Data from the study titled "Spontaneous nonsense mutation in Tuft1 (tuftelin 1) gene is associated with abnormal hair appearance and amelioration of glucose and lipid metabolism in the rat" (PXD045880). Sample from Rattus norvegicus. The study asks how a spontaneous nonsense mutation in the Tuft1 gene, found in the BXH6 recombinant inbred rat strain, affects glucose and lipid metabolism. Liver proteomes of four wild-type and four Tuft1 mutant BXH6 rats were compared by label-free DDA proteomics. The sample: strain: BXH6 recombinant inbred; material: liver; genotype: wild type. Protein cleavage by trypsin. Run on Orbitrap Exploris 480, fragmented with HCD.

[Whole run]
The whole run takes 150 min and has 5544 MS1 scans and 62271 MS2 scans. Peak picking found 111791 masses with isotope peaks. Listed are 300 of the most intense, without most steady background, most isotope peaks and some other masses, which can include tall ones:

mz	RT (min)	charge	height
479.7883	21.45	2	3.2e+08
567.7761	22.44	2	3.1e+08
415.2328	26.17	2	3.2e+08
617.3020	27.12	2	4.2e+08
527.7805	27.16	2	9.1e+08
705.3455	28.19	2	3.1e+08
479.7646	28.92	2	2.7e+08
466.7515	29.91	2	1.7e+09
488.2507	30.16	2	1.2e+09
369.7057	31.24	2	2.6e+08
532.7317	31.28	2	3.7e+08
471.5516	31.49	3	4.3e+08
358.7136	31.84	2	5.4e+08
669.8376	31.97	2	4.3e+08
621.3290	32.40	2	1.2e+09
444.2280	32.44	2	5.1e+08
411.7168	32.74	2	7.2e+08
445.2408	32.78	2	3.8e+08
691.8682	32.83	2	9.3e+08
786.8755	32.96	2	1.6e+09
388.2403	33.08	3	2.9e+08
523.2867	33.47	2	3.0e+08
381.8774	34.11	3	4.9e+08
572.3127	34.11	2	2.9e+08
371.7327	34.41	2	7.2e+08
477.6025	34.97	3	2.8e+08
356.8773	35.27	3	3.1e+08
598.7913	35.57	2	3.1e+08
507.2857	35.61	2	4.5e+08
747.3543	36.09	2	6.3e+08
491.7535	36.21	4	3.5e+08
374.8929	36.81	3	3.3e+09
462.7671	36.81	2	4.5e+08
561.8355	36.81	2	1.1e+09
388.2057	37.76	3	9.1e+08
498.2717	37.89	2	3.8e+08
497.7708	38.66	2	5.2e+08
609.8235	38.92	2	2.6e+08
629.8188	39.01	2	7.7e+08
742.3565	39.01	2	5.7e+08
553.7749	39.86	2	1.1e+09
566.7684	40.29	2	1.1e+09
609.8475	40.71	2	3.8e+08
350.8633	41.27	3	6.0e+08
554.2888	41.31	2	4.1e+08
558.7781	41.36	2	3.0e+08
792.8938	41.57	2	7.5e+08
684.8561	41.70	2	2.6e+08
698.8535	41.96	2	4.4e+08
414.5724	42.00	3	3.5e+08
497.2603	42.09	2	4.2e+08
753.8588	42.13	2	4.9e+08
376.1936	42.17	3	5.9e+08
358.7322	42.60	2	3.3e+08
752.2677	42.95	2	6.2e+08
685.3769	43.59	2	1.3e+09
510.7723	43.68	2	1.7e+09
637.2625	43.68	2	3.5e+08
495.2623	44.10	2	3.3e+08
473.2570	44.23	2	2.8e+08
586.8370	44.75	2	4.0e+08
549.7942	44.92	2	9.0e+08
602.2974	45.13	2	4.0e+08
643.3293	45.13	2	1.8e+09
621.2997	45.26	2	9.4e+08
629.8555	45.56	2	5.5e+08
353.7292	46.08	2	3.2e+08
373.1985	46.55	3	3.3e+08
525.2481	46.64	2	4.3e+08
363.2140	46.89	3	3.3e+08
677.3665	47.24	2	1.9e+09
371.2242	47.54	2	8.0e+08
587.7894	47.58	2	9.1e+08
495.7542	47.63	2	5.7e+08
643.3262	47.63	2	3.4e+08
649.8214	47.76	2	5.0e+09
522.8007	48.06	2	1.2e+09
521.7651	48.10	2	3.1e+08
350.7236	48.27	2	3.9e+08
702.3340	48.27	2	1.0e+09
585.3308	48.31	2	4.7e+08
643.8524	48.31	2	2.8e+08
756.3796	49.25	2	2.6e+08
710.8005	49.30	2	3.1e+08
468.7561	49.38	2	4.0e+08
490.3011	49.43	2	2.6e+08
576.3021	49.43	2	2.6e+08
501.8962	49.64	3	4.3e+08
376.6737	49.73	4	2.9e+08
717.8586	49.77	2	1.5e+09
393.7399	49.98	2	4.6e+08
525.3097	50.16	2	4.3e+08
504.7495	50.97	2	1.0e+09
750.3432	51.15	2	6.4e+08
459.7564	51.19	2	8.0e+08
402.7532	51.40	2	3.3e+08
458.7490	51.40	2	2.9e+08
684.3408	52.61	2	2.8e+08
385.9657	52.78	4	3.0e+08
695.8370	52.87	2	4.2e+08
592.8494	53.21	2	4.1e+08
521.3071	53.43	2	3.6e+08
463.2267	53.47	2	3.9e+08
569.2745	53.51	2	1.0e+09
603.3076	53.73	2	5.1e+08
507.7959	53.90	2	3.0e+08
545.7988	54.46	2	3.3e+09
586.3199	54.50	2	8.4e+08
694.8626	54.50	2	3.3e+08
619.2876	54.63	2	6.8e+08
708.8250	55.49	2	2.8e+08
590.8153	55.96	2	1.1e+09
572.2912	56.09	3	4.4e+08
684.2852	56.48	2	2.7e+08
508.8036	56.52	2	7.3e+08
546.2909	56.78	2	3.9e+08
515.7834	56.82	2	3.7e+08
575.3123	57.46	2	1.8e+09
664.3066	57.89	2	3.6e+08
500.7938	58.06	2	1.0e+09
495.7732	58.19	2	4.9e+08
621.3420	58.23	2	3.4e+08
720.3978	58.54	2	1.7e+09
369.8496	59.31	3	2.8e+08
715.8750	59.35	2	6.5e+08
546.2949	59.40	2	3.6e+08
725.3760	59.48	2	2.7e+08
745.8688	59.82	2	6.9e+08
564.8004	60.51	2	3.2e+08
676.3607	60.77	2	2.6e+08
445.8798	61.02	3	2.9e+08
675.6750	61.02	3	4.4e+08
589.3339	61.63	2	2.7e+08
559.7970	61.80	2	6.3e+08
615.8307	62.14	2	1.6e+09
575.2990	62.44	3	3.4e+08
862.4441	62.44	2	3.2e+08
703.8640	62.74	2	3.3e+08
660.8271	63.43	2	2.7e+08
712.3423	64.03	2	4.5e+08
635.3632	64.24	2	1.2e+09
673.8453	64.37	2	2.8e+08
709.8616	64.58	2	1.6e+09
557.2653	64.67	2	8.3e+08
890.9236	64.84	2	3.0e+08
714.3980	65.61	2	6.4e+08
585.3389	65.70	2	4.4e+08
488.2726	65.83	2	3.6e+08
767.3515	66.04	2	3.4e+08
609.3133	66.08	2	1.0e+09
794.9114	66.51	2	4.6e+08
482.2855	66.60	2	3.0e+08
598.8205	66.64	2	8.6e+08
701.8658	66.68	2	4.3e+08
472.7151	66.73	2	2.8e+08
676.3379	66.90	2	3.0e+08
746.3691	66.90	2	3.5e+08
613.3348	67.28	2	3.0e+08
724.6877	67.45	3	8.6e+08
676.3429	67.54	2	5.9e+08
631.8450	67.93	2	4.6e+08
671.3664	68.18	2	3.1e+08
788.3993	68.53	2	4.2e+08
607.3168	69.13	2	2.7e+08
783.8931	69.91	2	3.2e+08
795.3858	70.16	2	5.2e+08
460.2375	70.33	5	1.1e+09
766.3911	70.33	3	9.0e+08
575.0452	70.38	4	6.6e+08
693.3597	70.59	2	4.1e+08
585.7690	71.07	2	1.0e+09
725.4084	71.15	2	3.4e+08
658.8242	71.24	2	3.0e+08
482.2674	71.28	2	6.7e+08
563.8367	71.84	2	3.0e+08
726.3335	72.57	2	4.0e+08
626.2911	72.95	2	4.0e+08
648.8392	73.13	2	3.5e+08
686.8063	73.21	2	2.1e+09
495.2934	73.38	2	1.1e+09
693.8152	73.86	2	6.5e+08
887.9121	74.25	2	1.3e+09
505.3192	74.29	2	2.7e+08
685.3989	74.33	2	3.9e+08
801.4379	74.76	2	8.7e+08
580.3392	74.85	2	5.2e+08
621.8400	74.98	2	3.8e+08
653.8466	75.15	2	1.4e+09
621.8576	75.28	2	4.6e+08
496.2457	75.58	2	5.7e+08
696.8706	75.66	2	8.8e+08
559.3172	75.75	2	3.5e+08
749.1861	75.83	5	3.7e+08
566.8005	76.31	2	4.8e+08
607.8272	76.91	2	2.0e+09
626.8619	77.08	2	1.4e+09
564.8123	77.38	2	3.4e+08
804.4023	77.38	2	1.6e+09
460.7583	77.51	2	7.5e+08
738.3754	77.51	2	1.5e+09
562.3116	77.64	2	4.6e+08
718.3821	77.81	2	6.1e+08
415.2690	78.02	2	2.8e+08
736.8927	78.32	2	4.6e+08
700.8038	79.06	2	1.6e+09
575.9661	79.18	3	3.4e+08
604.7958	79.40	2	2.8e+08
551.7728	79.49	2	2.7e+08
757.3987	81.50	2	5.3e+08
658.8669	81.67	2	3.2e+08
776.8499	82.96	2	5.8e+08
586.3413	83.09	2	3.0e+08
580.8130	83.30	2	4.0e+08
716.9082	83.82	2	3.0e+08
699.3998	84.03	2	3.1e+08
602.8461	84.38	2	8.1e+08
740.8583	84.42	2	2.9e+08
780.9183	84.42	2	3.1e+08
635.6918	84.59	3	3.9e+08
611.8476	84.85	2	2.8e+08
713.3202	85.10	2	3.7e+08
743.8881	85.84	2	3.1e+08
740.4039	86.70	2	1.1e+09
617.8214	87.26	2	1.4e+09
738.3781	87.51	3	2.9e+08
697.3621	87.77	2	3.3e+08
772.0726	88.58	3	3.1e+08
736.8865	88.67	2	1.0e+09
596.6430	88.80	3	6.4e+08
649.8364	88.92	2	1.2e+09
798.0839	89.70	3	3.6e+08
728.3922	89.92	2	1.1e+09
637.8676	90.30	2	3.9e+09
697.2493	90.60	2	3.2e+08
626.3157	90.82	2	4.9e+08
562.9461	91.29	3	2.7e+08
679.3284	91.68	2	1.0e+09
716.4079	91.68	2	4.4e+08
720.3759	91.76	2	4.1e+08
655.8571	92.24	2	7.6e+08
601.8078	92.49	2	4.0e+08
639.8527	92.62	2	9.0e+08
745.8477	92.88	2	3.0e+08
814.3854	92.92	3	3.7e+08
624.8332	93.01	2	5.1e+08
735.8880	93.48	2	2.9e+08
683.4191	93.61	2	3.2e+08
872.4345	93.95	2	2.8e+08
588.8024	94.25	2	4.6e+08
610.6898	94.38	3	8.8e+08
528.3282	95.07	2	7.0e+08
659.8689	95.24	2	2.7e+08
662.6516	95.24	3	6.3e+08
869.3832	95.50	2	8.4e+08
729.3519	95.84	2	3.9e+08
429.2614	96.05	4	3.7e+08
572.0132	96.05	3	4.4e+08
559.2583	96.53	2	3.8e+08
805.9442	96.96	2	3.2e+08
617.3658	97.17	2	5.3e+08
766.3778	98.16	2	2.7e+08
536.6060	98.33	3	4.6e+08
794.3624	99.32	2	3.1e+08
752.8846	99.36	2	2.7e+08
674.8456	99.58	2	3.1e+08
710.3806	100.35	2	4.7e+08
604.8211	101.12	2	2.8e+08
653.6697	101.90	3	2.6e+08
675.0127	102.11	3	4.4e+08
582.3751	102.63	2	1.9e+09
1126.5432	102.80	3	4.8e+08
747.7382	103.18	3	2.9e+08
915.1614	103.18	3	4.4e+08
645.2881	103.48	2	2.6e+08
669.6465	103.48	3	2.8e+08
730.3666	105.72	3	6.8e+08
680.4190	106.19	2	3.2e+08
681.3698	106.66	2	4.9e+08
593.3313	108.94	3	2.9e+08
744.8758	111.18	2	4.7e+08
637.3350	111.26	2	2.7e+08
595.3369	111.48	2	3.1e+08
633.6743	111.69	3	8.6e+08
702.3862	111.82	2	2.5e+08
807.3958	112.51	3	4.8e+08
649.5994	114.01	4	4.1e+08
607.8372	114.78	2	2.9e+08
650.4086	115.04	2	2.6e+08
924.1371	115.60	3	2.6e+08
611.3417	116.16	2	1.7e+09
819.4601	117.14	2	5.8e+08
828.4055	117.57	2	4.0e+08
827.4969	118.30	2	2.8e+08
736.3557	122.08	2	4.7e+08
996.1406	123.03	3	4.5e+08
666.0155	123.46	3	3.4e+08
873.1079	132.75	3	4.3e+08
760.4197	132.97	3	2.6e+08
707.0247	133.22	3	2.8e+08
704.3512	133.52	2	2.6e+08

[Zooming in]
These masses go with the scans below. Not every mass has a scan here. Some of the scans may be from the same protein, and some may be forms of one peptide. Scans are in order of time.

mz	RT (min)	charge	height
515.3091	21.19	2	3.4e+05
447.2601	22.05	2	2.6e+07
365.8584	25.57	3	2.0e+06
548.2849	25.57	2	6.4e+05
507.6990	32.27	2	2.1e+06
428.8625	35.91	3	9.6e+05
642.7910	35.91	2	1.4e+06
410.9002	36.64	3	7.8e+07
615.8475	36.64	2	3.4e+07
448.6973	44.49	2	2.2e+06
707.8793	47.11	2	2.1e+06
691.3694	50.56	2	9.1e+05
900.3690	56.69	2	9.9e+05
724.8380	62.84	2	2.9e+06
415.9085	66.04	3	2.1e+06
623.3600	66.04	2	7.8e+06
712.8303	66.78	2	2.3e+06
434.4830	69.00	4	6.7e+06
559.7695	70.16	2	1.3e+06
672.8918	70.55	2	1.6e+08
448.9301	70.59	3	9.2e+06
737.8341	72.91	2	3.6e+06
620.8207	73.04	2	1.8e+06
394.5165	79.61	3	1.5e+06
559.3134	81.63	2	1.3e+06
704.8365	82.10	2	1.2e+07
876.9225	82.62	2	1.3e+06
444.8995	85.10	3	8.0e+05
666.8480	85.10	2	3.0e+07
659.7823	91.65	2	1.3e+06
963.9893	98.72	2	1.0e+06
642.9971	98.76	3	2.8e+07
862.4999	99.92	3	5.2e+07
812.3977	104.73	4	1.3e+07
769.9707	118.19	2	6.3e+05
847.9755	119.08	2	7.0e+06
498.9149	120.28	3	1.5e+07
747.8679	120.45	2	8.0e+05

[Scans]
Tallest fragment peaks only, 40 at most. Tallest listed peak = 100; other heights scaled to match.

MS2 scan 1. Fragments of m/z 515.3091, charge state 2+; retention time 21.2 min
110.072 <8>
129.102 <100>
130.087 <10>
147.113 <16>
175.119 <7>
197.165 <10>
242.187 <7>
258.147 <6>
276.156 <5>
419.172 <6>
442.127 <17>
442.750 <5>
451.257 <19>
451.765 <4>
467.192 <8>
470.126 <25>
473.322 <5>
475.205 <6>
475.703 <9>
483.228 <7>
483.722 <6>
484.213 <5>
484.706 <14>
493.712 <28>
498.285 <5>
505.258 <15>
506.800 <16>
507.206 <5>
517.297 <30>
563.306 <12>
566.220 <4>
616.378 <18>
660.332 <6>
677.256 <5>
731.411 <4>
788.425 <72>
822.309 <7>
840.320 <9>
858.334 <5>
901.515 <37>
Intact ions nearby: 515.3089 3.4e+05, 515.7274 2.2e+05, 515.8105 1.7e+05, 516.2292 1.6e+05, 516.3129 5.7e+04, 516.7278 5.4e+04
Best match: KIGDALREK (confidence 98%)
Fragment assignments: 129.102 (y1-H2O), 788.425 (y7), 901.515 (y8), 451.257 (y8(2+)), 616.378 (y5), 506.800 (precursor-NH3(2+)), 147.113 (y1), 130.087 (y1-NH3), 242.187 (b2), 258.147 (y2-H2O), 276.156 (y2), 442.750 (y8-NH3(2+)), 731.411 (y6)

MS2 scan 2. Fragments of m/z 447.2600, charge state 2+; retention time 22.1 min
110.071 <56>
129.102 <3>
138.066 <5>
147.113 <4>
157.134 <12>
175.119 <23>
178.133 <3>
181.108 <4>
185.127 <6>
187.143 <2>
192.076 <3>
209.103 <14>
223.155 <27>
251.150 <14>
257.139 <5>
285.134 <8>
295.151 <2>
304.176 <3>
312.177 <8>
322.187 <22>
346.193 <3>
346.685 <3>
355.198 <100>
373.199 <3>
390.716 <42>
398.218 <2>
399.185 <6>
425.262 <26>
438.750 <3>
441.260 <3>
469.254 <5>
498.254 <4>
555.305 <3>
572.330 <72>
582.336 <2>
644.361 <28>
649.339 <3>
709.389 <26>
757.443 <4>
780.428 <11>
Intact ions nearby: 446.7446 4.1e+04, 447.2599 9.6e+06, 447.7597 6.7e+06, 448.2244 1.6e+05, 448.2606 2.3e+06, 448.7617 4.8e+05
Best match: IAHFIHR (confidence 99%)
Fragment assignments: 355.198 (y5(2+)), 572.330 (y4), 110.071 (imm. H), 390.716 (y6(2+)), 223.155 (internal-IH-CO), 709.389 (y5), 425.262 (y3), 175.119 (y1), 322.187 (b3), 251.150 (internal-IH), 209.103 (internal-AH), 157.134 (a2), 780.428 (y6), 312.177 (y2), 285.134 (internal-HF), 185.127 (b2), 469.254 (b4), 257.139 (internal-HF-CO), 181.108 (internal-AH-CO), 304.176 (b3-H2O), 346.685 (y5-NH3(2+)), 555.305 (y4-NH3), 441.260 (a4), 398.218 (internal-HFI), 295.151 (y2-NH3), 582.336 (b5)

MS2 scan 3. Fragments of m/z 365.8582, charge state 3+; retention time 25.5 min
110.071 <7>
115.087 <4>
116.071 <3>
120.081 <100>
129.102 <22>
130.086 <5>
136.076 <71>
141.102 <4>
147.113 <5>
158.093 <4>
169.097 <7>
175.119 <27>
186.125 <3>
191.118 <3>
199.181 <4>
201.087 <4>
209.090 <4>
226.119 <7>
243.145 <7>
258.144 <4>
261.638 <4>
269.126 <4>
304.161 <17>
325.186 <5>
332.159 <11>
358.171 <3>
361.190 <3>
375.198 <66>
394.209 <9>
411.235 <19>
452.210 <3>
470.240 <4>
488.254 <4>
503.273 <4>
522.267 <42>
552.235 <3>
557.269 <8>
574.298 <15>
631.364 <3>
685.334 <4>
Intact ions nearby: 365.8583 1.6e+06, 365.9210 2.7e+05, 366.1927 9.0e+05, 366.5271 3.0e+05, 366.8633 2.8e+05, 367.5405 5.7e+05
Best match: NKPAYFAER (confidence 99%)
Fragment assignments: 120.081 (imm. F), 136.076 (imm. Y), 375.198 (y3), 522.267 (y4), 175.119 (y1), 411.235 (b4), 304.161 (y2), 574.298 (b5), 332.159 (internal-PAY), 394.209 (b4-NH3), 557.269 (b5-NH3), 226.119 (b2-NH3), 169.097 (internal-PA), 243.145 (b2), 261.638 (y4(2+)), 685.334 (y5), 201.087 (internal-AE), 141.102 (internal-PA-CO), 158.093 (y1-NH3), 358.171 (y3-NH3), 361.190 (b6(2+))

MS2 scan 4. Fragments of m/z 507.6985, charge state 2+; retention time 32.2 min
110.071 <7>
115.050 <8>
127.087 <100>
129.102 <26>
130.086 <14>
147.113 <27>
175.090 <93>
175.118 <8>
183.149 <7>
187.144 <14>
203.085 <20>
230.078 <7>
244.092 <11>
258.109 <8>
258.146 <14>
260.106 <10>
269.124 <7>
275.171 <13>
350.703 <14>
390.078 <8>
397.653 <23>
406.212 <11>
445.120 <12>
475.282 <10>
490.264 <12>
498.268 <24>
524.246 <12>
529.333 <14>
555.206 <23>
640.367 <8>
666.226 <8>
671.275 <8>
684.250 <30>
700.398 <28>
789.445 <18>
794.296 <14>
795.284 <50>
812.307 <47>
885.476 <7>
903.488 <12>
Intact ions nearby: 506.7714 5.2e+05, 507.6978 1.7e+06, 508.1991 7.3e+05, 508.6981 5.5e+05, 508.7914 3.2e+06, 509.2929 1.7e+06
Best match: AMQEC(mmts)MQK (confidence 99%)
Fragment assignments: 175.090 (a2), 795.284 (y6-NH3), 812.307 (y6), 684.250 (y5), 147.113 (y1), 129.102 (y1-H2O), 555.206 (y4), 397.653 (y6-H2O(2+)), 203.085 (b2), 258.146 (y2-NH3), 130.086 (y1-NH3), 794.296 (y6-H2O), 275.171 (y2), 406.212 (y3), 260.106 (internal-MQ), 258.109 (internal-QE)

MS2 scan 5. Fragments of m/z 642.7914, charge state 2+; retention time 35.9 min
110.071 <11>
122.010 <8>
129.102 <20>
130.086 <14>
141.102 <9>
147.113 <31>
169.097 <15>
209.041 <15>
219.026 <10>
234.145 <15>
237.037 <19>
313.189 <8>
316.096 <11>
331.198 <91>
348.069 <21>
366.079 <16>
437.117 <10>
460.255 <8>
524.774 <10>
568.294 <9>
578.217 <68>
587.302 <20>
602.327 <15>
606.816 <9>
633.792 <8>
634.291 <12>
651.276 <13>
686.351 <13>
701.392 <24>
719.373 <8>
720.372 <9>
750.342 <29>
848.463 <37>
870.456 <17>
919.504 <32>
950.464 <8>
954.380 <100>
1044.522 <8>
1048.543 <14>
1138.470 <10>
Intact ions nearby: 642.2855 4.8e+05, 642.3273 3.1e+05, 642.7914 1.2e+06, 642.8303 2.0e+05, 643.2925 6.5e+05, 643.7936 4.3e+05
Best match: C(mmts)SEAFVRDPSK (confidence 99%)
Fragment assignments: 954.380 (b8), 331.198 (y3), 848.463 (y7), 919.504 (y8), 147.113 (y1), 701.392 (y6), 348.069 (b3-H2O), 129.102 (y1-H2O), 237.037 (b2), 366.079 (b3), 234.145 (y2), 209.041 (a2), 602.327 (y5), 130.086 (y1-NH3), 1048.543 (y9), 437.117 (b4), 1138.470 (b10), 219.026 (b2-H2O), 524.774 (y9(2+)), 568.294 (y10(2+)), 122.010 (a1), 460.255 (y8(2+)), 313.189 (y3-H2O)

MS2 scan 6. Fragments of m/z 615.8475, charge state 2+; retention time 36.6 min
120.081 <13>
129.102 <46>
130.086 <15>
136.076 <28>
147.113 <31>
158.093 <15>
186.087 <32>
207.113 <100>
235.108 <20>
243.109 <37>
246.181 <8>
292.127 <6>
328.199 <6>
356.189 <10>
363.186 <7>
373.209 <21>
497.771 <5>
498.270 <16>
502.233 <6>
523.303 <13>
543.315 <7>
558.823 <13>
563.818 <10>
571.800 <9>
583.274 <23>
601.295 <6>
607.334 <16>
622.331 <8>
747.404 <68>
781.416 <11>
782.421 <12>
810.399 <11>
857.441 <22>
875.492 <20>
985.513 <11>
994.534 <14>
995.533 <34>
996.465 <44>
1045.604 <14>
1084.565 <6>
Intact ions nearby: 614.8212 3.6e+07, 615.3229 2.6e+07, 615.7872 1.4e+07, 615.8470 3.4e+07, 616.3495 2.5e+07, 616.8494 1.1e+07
Best match: NAGLKPFEQVK (confidence 99%)
Fragment assignments: 747.404 (y6), 129.102 (y1-H2O), 243.109 (b3), 186.087 (b2), 147.113 (y1), 875.492 (y7), 607.334 (precursor-NH3(2+)), 130.086 (y1-NH3), 158.093 (a2), 1045.604 (y9), 558.823 (y10(2+)), 120.081 (imm. F), 523.303 (y9(2+)), 985.513 (b9), 356.189 (b4), 246.181 (y2), 328.199 (a4), 502.233 (internal-PFEQ), 601.295 (internal-PFEQV)
Probable co-eluting peptide: AYGENIGYSEK, 2+, precursor 615.79. Ions: 235.108 (b2), 292.127 (b3), 363.186 (y3), 583.274 (y5), 810.399 (y7), 996.465 (y9)

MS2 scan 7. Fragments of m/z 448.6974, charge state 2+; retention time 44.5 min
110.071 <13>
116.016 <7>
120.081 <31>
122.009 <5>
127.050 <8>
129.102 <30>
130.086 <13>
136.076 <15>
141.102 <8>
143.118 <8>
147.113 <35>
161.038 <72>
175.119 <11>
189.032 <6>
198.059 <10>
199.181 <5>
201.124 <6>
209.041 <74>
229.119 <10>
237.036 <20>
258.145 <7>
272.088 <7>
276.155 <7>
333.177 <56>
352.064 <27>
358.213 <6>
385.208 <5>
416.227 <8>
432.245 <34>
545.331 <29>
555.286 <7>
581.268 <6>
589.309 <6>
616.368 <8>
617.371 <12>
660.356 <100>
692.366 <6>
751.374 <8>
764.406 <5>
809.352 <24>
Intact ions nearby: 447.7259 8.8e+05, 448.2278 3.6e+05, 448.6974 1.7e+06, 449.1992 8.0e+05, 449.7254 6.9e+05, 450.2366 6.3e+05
Best match: SC(mmts)DLVGEK (confidence 99%)
Fragment assignments: 660.356 (y6), 209.041 (a2), 333.177 (y3), 147.113 (y1), 432.245 (y4), 129.102 (y1-H2O), 545.331 (y5), 352.064 (b3), 809.352 (y7), 237.036 (b2), 130.086 (y1-NH3), 229.119 (internal-DL), 276.155 (y2), 258.145 (y2-H2O), 201.124 (internal-DL-CO), 385.208 (internal-DLVG)

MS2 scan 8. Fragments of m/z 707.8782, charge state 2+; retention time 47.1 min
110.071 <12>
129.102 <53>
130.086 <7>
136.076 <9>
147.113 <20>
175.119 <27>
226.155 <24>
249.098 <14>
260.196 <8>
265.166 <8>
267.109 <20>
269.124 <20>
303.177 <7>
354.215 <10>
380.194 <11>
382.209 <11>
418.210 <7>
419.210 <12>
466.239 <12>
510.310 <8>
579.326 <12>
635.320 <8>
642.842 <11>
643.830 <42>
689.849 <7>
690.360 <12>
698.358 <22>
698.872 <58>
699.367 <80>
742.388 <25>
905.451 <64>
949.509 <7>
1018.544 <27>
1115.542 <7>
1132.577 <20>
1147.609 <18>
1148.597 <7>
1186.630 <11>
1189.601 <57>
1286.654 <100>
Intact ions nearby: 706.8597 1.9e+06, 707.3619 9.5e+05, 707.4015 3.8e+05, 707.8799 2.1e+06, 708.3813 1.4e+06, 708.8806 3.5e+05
Best match: KPGNIYYLYQR (confidence 99%)
Fragment assignments: 1286.654 (y10), 699.367 (precursor-NH3(2+)), 905.451 (y6), 698.872 (precursor-H2O(2+)), 1189.601 (y9), 643.830 (y10(2+)), 175.119 (y1), 1018.544 (y7), 742.388 (y5), 226.155 (b2), 1132.577 (y8), 269.124 (internal-PGN), 579.326 (y4), 466.239 (y3), 380.194 (b4-NH3), 382.209 (internal-PGNI), 136.076 (imm. Y), 265.166 (b3-H2O), 635.320 (y10-NH3(2+)), 1115.542 (y8-NH3), 303.177 (y2), 949.509 (b8)

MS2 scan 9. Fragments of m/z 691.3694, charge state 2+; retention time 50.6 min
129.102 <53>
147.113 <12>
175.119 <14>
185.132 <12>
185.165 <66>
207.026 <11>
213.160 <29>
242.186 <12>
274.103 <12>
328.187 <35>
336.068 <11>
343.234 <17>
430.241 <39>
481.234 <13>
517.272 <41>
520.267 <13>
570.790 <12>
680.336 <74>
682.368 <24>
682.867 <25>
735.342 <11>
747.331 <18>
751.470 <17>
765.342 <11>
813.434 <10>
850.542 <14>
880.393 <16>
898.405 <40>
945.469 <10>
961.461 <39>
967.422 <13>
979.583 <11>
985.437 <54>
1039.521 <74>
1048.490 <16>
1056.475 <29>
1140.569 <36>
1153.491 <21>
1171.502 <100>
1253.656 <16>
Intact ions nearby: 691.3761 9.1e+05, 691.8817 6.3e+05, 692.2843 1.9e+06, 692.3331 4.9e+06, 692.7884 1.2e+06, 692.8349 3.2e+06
Best match: ESDAEVYSIIKK (confidence 90%)
Fragment assignments: 129.102 (y1-H2O), 682.867 (precursor-H2O(2+) 13C), 682.368 (precursor-H2O(2+)), 751.470 (y6), 850.542 (y7), 147.113 (y1), 979.583 (y8)
Probable co-eluting peptide: KLTPEQFYVTR, 2+, precursor 691.38. Ions: 175.119 (y1), 242.186 (b2), 343.234 (b3), 1039.521 (y8), 1140.569 (y9), 1253.656 (y10)

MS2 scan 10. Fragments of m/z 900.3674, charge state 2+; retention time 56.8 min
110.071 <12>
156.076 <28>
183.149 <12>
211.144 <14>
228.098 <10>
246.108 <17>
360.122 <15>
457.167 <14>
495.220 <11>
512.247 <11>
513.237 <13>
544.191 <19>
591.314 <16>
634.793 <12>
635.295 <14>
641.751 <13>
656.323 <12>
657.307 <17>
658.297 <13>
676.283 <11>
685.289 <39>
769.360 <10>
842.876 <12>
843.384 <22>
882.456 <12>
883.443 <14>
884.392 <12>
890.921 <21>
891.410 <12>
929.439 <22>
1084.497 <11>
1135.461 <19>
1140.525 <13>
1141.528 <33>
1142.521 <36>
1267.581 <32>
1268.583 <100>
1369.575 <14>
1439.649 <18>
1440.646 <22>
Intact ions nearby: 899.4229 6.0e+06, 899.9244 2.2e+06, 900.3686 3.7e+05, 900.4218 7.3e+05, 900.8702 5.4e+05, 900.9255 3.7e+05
Best match: (ac)-MEGAPHGC(mmts)PGADSAQAGR (confidence 60%)
Fragment assignments: 685.289 (y14(2+)), 929.439 (y10), 1135.461 (y12), 360.122 (b3), 1369.575 (y14), 110.071 (imm. H), 676.283 (y14-H2O(2+))

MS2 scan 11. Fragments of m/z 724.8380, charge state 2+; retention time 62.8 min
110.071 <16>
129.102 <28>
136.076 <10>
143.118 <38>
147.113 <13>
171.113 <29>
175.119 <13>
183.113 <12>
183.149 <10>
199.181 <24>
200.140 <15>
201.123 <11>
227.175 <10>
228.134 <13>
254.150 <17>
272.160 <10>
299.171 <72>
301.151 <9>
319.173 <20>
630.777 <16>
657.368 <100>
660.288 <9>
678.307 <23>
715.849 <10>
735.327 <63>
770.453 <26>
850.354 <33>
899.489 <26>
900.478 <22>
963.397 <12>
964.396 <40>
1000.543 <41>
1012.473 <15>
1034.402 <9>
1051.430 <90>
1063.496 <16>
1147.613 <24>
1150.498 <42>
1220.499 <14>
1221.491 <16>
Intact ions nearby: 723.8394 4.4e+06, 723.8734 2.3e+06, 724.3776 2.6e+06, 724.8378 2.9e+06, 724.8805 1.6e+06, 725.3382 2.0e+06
Best match: GIQVSNDGPC(mmts)LGSR (confidence 99%)
Fragment assignments: 1051.430 (y10), 299.171 (b3), 735.327 (y7), 1150.498 (y11), 964.396 (y9), 143.118 (a2), 850.354 (y8), 171.113 (b2), 678.307 (y6), 319.173 (y3), 630.777 (y12-H2O(2+)), 200.140 (internal-QV-CO), 228.134 (internal-QV), 175.119 (y1), 301.151 (internal-VSN), 1034.402 (y10-NH3)

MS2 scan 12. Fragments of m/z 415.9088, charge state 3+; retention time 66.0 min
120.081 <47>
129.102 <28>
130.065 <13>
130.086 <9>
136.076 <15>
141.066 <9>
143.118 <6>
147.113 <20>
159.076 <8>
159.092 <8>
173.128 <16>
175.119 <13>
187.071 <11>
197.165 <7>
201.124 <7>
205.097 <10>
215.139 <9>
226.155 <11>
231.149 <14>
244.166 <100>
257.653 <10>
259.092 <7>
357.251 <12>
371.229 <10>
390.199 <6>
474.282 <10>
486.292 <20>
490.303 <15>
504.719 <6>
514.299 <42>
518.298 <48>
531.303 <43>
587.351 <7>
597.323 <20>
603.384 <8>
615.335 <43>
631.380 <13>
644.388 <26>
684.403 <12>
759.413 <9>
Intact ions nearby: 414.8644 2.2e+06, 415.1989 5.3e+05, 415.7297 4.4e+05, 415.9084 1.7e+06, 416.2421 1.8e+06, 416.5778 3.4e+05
Best match: KIEFIEELPK (confidence 99%)
Fragment assignments: 244.166 (y2), 518.298 (b4), 120.081 (imm. F), 615.335 (y5), 129.102 (y1-H2O), 147.113 (y1), 597.323 (y5-H2O), 486.292 (y4), 490.303 (a4), 631.380 (b5), 357.251 (y3), 226.155 (y2-H2O), 371.229 (b3), 130.086 (y1-NH3), 603.384 (a5), 259.092 (internal-EE), 390.199 (internal-IEF)

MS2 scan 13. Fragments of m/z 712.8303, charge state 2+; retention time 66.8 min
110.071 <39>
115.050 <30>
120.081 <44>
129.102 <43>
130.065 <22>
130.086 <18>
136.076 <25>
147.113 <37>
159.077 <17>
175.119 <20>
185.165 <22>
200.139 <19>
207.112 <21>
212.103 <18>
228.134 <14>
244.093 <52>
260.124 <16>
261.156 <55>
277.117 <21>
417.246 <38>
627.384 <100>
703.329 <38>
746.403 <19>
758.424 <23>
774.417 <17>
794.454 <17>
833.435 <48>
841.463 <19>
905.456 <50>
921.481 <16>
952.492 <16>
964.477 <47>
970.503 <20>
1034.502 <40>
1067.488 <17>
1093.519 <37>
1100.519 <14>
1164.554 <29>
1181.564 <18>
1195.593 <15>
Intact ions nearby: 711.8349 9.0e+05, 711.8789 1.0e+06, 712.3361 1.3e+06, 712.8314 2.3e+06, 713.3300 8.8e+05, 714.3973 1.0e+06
Best match: GGEFEMM(ox)PLGVNK (confidence 55%); or GGEFEM(ox)MPLGVNK (confidence 45%)
The site of the modification is ambiguous.
Fragment assignments (first sequence): 627.384 (y6), 261.156 (y2), 244.093 (b3), 905.456 (y8), 120.081 (imm. F), 129.102 (y1-H2O), 1034.502 (y9), 417.246 (y4), 147.113 (y1), 115.050 (b2), 277.117 (internal-EF), 970.503 (y9-CH4SO), 841.463 (y8-CH4SO), 130.086 (y1-NH3), 1181.564 (y10), 774.417 (y7)

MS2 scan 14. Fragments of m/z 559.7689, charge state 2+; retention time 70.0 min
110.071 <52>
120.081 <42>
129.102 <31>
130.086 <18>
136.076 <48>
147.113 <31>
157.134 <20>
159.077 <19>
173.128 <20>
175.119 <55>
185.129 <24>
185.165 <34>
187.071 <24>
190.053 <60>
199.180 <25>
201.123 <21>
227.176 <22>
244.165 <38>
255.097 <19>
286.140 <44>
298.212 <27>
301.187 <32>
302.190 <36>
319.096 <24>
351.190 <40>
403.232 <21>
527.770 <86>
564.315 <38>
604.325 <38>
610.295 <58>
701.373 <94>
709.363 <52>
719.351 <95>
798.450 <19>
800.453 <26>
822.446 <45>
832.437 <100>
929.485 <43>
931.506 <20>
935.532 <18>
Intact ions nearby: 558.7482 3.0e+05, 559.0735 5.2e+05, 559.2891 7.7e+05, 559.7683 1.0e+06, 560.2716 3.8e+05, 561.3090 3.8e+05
Best match: (ac)-M(ox)EVHELFR (confidence 99%)
Fragment assignments: 701.373 (y5), 527.770 (precursor-CH4SO(2+)), 190.053 (b1), 175.119 (y1), 110.071 (imm. H), 929.485 (y7), 120.081 (imm. F), 351.190 (y5(2+)), 564.315 (y4), 319.096 (b2), 255.097 (b2-CH4SO)
Probable co-eluting peptide: ALILVGGYGTR, 2+, precursor 560.33. Ions: 185.129 (b2), 298.212 (b3), 610.295 (y6), 709.363 (y7), 822.446 (y8), 935.532 (y9)

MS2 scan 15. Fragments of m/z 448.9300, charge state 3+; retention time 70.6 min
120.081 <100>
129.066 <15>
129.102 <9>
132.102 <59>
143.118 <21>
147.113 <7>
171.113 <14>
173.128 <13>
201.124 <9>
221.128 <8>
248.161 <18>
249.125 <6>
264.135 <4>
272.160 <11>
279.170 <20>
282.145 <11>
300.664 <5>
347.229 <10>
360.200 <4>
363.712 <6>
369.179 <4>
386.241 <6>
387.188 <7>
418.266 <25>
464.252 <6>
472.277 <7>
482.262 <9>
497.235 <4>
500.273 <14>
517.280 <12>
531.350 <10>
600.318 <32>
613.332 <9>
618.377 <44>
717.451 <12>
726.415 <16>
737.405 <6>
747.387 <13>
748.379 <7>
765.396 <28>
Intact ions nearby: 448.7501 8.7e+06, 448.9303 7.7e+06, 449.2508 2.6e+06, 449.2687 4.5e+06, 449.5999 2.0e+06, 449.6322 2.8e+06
Best match: GAPTTSLVSIAVTK (confidence 99%)
Fragment assignments: 618.377 (y6), 418.266 (y4), 248.161 (y2), 129.066 (b2), 500.273 (internal-PTTSL), 717.451 (y7), 272.160 (internal-SIA), 531.350 (y5), 347.229 (y3), 129.102 (y1-H2O), 201.124 (y4-NH3(2+)), 147.113 (y1), 387.188 (internal-PTTS), 497.235 (b6-H2O)

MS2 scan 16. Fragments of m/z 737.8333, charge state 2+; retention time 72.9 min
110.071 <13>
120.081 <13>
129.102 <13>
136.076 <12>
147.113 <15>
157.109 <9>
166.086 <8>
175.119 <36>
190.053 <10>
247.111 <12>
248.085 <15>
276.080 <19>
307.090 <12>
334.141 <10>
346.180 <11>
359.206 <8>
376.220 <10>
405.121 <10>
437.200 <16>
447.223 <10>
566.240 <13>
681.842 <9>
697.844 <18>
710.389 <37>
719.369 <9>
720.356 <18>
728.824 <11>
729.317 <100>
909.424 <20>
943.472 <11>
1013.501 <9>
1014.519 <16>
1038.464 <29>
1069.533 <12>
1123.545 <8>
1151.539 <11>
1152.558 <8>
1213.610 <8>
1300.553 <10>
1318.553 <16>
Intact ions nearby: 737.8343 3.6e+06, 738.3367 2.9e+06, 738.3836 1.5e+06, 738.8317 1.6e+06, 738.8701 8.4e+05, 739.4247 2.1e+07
Best match: RGFQGSFEELC(mmts)R (confidence 90%)
Fragment assignments: 729.317 (precursor-NH3(2+)), 175.119 (y1), 1038.464 (b9), 909.424 (b8), 1318.553 (y11), 437.200 (y3), 566.240 (y4), 120.081 (imm. F), 307.090 (y2-NH3), 1151.539 (b10), 728.824 (precursor-H2O(2+)), 1300.553 (b11), 157.109 (y1-H2O), 1123.545 (a10)

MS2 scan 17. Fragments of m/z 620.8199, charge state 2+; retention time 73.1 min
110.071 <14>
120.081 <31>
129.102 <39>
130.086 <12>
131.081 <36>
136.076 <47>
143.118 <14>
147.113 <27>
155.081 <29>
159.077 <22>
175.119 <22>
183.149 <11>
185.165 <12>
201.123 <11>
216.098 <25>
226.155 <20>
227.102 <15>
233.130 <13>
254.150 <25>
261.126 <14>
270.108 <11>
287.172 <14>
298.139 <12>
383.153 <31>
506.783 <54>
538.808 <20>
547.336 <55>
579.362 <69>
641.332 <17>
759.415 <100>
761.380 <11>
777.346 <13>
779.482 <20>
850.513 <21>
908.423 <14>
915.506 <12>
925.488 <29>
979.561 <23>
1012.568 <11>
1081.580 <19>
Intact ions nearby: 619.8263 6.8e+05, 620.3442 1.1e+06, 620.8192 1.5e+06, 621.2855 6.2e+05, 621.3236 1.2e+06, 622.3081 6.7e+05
Best match: (ac)-ADPGVPDPFKR (confidence 99%)
Fragment assignments: 759.415 (y6), 547.336 (y4), 506.783 (y9(2+)), 383.153 (b4), 120.081 (imm. F), 254.150 (internal-PGV), 175.119 (y1), 298.139 (a3), 915.506 (y8), 270.108 (internal-DPG)

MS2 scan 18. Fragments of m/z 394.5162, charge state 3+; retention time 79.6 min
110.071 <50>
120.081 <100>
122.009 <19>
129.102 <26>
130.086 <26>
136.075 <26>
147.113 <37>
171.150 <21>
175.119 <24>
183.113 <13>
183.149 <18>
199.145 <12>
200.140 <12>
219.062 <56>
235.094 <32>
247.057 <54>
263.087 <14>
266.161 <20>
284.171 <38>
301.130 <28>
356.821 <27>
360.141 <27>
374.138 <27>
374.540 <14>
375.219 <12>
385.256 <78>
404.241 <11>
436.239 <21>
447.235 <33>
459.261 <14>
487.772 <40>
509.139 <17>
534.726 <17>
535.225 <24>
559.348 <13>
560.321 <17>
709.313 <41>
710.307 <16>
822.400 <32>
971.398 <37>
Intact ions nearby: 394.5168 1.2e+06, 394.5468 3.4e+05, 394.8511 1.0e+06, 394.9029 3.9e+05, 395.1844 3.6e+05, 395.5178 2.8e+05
Best match: LPC(mmts)LC(mmts)IYHK (confidence 99%)
Fragment assignments: 110.071 (imm. H), 709.313 (y5), 284.171 (y2), 971.398 (y7), 147.113 (y1), 447.235 (y3), 822.400 (y6), 360.141 (b3), 356.821 (y8(3+)), 129.102 (y1-H2O), 130.086 (y1-NH3), 136.075 (imm. Y), 266.161 (y2-H2O), 183.149 (a2), 534.726 (y8(2+)), 509.139 (internal-PC(mmts)LC(mmts)), 560.321 (y4)

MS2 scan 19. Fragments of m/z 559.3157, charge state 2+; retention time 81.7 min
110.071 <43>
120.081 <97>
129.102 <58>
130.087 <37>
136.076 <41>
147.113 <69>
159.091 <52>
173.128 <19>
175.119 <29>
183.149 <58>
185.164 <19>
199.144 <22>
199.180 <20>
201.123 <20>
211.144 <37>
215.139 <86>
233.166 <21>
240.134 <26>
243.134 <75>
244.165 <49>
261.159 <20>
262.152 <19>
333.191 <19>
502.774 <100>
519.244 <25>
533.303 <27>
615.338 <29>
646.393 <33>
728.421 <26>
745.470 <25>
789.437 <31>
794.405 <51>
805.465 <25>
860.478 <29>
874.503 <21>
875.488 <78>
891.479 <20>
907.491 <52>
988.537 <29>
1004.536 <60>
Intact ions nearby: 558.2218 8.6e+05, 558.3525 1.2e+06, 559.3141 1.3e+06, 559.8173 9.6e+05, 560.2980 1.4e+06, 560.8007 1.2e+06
Relative to scan 12, the neutral mass is about 128.09 Da lighter. Recurring here: that scan's y1, y2 and y5. Moved by the same mass: scan 12's b3 to 243.134 (b2 here).
Best match: IEFIEELPK (confidence 99%)
Fragment assignments: 502.774 (y8(2+)), 120.081 (imm. F), 215.139 (a2), 875.488 (y7), 243.134 (b2), 147.113 (y1), 1004.536 (y8), 129.102 (y1-H2O), 183.149 (internal-LP-CO), 244.165 (y2), 130.087 (y1-NH3), 211.144 (internal-LP), 615.338 (y5), 728.421 (y6), 519.244 (internal-EFIE), 233.166 (internal-FI-CO), 261.159 (internal-FI)

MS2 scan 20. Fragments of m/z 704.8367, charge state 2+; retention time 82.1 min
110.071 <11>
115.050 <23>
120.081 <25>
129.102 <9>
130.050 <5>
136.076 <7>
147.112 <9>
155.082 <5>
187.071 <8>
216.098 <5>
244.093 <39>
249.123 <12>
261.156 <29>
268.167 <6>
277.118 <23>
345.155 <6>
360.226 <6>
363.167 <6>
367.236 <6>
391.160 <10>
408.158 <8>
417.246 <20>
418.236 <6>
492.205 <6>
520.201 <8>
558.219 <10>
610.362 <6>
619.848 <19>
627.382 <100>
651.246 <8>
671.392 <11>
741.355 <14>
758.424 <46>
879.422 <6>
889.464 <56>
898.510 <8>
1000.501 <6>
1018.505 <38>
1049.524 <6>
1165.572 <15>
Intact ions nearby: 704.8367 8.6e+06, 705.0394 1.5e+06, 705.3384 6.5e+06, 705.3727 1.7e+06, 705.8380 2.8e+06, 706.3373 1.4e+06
Best match: GGEFEMMPLGVNK (confidence 99%)
Fragment assignments: 627.382 (y6), 889.464 (y8), 758.424 (y7), 244.093 (b3), 1018.505 (y9), 261.156 (y2), 120.081 (imm. F), 115.050 (b2), 277.118 (internal-EF), 417.246 (y4), 1165.572 (y10), 249.123 (internal-EF-CO), 391.160 (b4), 129.102 (y1-H2O), 147.112 (y1), 520.201 (b5), 651.246 (b6), 187.071 (internal-GE), 408.158 (internal-FEM), 367.236 (internal-PLGV), 1000.501 (y9-H2O), 363.167 (a4), 610.362 (y6-NH3), 360.226 (y3), 268.167 (internal-PLG), 216.098 (a3)

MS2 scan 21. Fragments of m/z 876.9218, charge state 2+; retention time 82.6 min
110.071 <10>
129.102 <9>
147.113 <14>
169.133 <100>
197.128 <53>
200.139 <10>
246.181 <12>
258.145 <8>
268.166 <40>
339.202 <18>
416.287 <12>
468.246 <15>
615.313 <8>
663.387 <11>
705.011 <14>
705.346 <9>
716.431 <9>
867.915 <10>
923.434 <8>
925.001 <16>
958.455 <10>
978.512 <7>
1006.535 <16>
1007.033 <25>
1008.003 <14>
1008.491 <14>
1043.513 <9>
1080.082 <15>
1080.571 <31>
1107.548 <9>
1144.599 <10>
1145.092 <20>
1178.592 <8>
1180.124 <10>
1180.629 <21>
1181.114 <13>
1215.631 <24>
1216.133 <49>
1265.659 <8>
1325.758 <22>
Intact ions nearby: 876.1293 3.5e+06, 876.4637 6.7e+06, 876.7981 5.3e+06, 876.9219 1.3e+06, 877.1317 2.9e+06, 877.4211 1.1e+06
Best match: QVAEM(ox)AEC(mmts)IGSALIQK (confidence 90%)
Fragment assignments: 147.113 (y1), 200.139 (a2), 867.915 (precursor-H2O(2+)), 1107.548 (y10), 716.431 (y7), 129.102 (y1-H2O), 1178.592 (y11), 258.145 (y2-NH3), 978.512 (y9)

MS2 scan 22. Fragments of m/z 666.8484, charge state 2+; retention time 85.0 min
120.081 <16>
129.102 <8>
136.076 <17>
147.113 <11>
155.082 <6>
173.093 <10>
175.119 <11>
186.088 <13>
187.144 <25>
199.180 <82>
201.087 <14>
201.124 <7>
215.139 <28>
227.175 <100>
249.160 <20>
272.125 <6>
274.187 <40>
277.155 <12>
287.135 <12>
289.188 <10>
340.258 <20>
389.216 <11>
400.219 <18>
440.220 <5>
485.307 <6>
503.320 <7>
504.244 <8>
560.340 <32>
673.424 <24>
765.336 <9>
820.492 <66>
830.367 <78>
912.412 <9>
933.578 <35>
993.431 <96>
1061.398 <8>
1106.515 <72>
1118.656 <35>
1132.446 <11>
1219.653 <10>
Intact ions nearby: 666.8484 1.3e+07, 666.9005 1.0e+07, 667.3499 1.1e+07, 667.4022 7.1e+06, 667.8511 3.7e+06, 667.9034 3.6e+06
Best match: LLLYYYDDVR (confidence 99%)
Fragment assignments: 227.175 (b2), 993.431 (y7), 199.180 (a2), 830.367 (y6), 1106.515 (y8), 274.187 (y2), 340.258 (b3), 249.160 (internal-LY-CO), 136.076 (imm. Y), 277.155 (internal-LY), 389.216 (y3), 175.119 (y1), 504.244 (y4), 503.320 (b4), 485.307 (b4-H2O), 440.220 (internal-LYY)
Probable co-eluting peptide: LTGQIFLGGSIVK, 2+, precursor 666.90. Ions: 147.113 (y1), 215.139 (b2), 400.219 (b4), 560.340 (y6), 673.424 (y7), 820.492 (y8), 933.578 (y9), 1118.656 (y11)

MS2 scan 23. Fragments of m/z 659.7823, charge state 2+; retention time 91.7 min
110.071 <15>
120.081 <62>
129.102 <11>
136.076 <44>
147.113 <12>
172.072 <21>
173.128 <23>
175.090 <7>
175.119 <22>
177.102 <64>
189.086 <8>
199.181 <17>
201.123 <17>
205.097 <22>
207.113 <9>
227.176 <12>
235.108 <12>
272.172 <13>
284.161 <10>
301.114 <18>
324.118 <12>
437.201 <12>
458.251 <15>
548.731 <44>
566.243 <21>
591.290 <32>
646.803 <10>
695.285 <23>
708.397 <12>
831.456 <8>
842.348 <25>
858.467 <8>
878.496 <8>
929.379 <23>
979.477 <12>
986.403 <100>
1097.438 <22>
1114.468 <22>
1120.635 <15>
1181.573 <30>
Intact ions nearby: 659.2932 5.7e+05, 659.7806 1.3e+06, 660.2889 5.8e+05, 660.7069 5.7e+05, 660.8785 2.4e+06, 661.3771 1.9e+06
Compared with scan 16, the neutral mass is about 156.10 Da lighter. Shared peaks include scan 16's y1, y3 and y4.
Best match: GFQGSFEELC(mmts)R (confidence 99%)
Fragment assignments: 986.403 (y8), 177.102 (a2), 120.081 (imm. F), 548.731 (y9-H2O(2+)), 842.348 (y6), 695.285 (y5), 929.379 (y7), 175.119 (y1), 1097.438 (y9-NH3), 205.097 (b2), 1114.468 (y9), 566.243 (y4), 235.108 (internal-SF), 324.118 (y2), 437.201 (y3), 207.113 (internal-SF-CO)

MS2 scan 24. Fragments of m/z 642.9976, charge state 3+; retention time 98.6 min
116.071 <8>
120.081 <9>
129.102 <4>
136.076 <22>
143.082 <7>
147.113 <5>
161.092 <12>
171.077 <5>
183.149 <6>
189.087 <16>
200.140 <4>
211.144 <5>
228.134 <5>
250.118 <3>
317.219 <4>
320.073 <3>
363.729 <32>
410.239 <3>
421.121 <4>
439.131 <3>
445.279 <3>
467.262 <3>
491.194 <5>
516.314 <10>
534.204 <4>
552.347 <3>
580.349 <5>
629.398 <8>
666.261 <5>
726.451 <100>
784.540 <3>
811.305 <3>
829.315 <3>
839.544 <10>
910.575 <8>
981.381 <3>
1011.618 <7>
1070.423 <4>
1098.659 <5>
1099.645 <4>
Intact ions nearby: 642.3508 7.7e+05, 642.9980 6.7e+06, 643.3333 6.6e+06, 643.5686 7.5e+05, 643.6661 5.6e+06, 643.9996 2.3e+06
Best match: STC(mmts)TINYSTALPLAQGIK (confidence 99%)
Fragment assignments: 726.451 (y7), 363.729 (y7(2+)), 136.076 (imm. Y), 189.087 (b2), 161.092 (a2), 839.544 (y8), 516.314 (y5), 910.575 (y9), 629.398 (y6), 1011.618 (y10), 183.149 (internal-LP-CO), 171.077 (b2-H2O), 580.349 (internal-PLAQGI), 147.113 (y1), 228.134 (internal-IN), 666.261 (b6), 211.144 (internal-LP), 1098.659 (y11), 534.204 (b5-H2O), 421.121 (b4-H2O), 200.140 (internal-IN-CO), 317.219 (y3), 1070.423 (b10-H2O), 129.102 (y1-H2O), 445.279 (y4), 467.262 (internal-PLAQG), 829.315 (b7), 410.239 (internal-PLAQ), 320.073 (b3-H2O), 811.305 (b7-H2O), 439.131 (b4)

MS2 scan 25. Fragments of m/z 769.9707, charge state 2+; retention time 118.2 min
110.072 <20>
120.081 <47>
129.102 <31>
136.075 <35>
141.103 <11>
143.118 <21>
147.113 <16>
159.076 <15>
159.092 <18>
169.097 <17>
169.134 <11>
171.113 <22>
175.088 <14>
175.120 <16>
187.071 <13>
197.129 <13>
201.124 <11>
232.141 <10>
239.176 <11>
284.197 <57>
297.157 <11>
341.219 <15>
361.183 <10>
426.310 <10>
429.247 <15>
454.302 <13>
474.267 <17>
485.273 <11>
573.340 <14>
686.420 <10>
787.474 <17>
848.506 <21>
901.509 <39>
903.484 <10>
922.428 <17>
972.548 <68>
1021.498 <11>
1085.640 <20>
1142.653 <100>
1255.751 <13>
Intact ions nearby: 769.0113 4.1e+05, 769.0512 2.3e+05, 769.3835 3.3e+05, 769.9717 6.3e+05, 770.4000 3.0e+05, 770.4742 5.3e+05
Best match: LGLLGLANTLVIEGR (confidence 99%)
Fragment assignments: 1142.653 (y11), 972.548 (y9), 284.197 (b3), 901.509 (y8), 171.113 (b2), 143.118 (a2), 1085.640 (y10), 474.267 (y4), 787.474 (y7), 175.120 (y1), 341.219 (internal-GLLG), 159.076 (internal-EG-CO), 573.340 (y5), 454.302 (b5), 1255.751 (y12), 187.071 (internal-EG), 361.183 (y3), 426.310 (a5), 232.141 (y2), 686.420 (y6)

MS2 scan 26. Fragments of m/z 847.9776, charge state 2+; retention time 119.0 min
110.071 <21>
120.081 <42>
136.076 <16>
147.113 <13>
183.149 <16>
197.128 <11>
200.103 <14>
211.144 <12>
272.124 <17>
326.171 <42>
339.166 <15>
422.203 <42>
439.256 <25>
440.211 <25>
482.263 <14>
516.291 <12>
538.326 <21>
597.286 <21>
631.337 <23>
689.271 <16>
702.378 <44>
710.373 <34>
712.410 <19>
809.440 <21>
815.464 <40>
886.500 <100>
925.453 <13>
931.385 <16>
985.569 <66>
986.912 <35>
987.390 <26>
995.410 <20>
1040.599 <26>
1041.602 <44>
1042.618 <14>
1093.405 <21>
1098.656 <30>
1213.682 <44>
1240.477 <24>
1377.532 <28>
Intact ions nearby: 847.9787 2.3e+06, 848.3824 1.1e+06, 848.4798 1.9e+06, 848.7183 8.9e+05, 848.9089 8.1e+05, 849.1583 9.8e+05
Best match: VGDPLDLVALAEQVQK (confidence 99%)
Fragment assignments: 886.500 (y8), 985.569 (y9), 702.378 (y6), 1213.682 (y11), 326.171 (internal-DPL), 815.464 (y7), 710.373 (b7), 1098.656 (y10), 439.256 (internal-PLDL), 631.337 (y5), 538.326 (internal-PLDLV), 597.286 (b6), 809.440 (b8), 712.410 (y13(2+)), 272.124 (b3), 183.149 (internal-PL-CO), 482.263 (b5), 147.113 (y1), 211.144 (internal-PL)

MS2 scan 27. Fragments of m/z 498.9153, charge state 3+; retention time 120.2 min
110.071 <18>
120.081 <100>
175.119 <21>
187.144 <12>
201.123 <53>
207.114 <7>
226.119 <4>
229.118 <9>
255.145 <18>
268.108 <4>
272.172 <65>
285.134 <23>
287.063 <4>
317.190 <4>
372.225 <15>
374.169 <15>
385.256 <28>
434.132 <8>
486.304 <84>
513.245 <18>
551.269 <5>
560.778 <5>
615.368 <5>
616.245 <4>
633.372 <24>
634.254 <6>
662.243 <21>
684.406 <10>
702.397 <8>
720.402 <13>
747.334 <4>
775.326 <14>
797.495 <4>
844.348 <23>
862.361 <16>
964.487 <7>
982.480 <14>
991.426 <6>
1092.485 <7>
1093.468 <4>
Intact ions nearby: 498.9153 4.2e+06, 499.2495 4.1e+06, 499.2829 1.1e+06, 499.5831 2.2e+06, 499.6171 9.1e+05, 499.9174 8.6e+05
Best match: DLFHC(mmts)LSFTIPR (confidence 99%)
Fragment assignments: 120.081 (imm. F), 486.304 (y4), 272.172 (y2), 201.123 (a2), 385.256 (y3), 633.372 (y5), 844.348 (b7-H2O), 285.134 (internal-FH), 662.243 (b5), 175.119 (y1), 255.145 (y2-NH3), 110.071 (imm. H), 513.245 (b4), 862.361 (b7), 982.480 (y8), 775.326 (b6), 720.402 (y6), 229.118 (b2), 434.132 (internal-FHC(mmts)), 702.397 (y6-H2O), 991.426 (b8-H2O), 615.368 (y5-H2O), 551.269 (y9-H2O(2+)), 317.190 (y5(2+)), 287.063 (internal-HC(mmts)), 747.334 (a6)

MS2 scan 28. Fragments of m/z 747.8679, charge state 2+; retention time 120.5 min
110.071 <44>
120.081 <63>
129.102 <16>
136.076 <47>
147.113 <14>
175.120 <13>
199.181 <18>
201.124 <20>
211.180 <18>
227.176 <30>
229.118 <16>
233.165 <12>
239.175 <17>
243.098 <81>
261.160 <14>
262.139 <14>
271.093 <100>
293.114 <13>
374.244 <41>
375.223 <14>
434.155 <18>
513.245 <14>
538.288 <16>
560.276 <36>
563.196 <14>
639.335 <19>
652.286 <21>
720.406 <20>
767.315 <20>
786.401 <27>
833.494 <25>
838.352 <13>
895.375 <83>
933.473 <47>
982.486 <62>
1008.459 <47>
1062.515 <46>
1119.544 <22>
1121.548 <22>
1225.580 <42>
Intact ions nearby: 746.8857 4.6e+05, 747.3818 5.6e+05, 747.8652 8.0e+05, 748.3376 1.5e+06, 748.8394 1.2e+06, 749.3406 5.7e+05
The same neutral mass as scan 27, at another charge and at about the same time. Recurring here: scan 27's b2, b4, y1, y6 and y8.
Best match: DLFHC(mmts)LSFTIPR (confidence 99%)
Fragment assignments: 120.081 (imm. F), 982.486 (y8), 110.071 (imm. H), 560.276 (y9(2+)), 833.494 (y7), 1119.544 (y9), 201.124 (a2), 720.406 (y6), 229.118 (b2), 513.245 (b4), 175.120 (y1)

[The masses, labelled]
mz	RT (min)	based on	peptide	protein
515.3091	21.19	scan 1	KIGDALREK	Aldh7a1
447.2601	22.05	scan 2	IAHFIHR	Shmt1
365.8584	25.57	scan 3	NKPAYFAER	Anxa4
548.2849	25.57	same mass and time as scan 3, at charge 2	NKPAYFAER	Anxa4
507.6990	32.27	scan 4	AMQEC(mmts)MQK	Chchd4
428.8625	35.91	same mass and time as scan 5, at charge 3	C(mmts)SEAFVRDPSK	Cpt2
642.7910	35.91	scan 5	C(mmts)SEAFVRDPSK	Cpt2
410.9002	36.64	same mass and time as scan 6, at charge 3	NAGLKPFEQVK	Acsl1
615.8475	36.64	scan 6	NAGLKPFEQVK	Acsl1
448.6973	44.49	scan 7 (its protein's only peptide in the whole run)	SC(mmts)DLVGEK	M6pr (rests on one peptide)
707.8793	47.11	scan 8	KPGNIYYLYQR	C5h1orf50
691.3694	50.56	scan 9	ESDAEVYSIIKK	Shmt1
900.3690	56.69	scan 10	(ac)-MEGAPHGC(mmts)PGADSAQAGR (uncertain)	Nubp1, if the peptide is right
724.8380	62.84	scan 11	GIQVSNDGPC(mmts)LGSR	Acsl1
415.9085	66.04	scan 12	KIEFIEELPK	Acsm3
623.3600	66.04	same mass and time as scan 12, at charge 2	KIEFIEELPK	Acsm3
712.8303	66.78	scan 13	GGEFEMM(ox)PLGVNK (site uncertain)	Mug1
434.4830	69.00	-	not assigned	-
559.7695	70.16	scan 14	(ac)-M(ox)EVHELFR	Acsl1
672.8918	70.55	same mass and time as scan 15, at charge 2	GAPTTSLVSIAVTK	Aldh7a1
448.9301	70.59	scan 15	GAPTTSLVSIAVTK	Aldh7a1
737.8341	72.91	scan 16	RGFQGSFEELC(mmts)R	Acsl1
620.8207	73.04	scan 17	(ac)-ADPGVPDPFKR	C5h1orf50
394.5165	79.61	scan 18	LPC(mmts)LC(mmts)IYHK	Znrf2
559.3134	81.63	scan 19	IEFIEELPK	Acsm3
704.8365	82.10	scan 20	GGEFEMMPLGVNK	Mug1
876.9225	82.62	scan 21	QVAEM(ox)AEC(mmts)IGSALIQK	Acsl1
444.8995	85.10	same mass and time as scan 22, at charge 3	LLLYYYDDVR	Acsl1
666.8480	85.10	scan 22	LLLYYYDDVR	Acsl1
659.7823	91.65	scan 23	GFQGSFEELC(mmts)R	Acsl1
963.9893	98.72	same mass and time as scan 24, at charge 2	STC(mmts)TINYSTALPLAQGIK	Aldh7a1
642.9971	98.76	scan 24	STC(mmts)TINYSTALPLAQGIK	Aldh7a1
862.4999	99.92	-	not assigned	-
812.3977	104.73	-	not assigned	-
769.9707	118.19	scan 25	LGLLGLANTLVIEGR	Hsd17b4
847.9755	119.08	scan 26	VGDPLDLVALAEQVQK	C5h1orf50
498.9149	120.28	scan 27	DLFHC(mmts)LSFTIPR	Mug1
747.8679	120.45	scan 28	DLFHC(mmts)LSFTIPR	Mug1

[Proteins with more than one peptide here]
- Scans 1, 15 and 24: 3 peptides of Alpha-aminoadipic semialdehyde dehydrogenase (Aldh7a1, Q64057). These scans cover residues 116-124, 219-232 and 520-537 of its 539 residues.
- Scans 2 and 9: 2 peptides of Serine hydroxymethyltransferase (Shmt1, Q6TXG7). These scans cover residues 225-236 and 618-624 of its 681 residues.
- Scans 6, 11, 14, 16, 21, 22 and 23: 7 peptides of Long-chain-fatty-acid--CoA ligase 1 (Acsl1, P18163). These scans cover residues 1-8, 82-91, 100-113, 126-141, 616-627 and 645-655 of its 699 residues.
- Scans 8, 17 and 26: 3 peptides of Similar to human chromosome 1 open reading frame 50 (C5h1orf50, D4A7G9). These scans cover residues 2-12, 50-65 and 115-125 of its 223 residues.
- Scans 12 and 19: 2 peptides of Acyl-coenzyme A synthetase ACSM3, mitochondrial (Acsm3, Q6SKG1). These scans cover residues 552-561 of its 580 residues.
- Scans 13, 20, 27 and 28: 2 peptides of Murinoglobulin-1 (Mug1, Q03626). These scans cover residues 82-93 and 710-722 of its 1487 residues.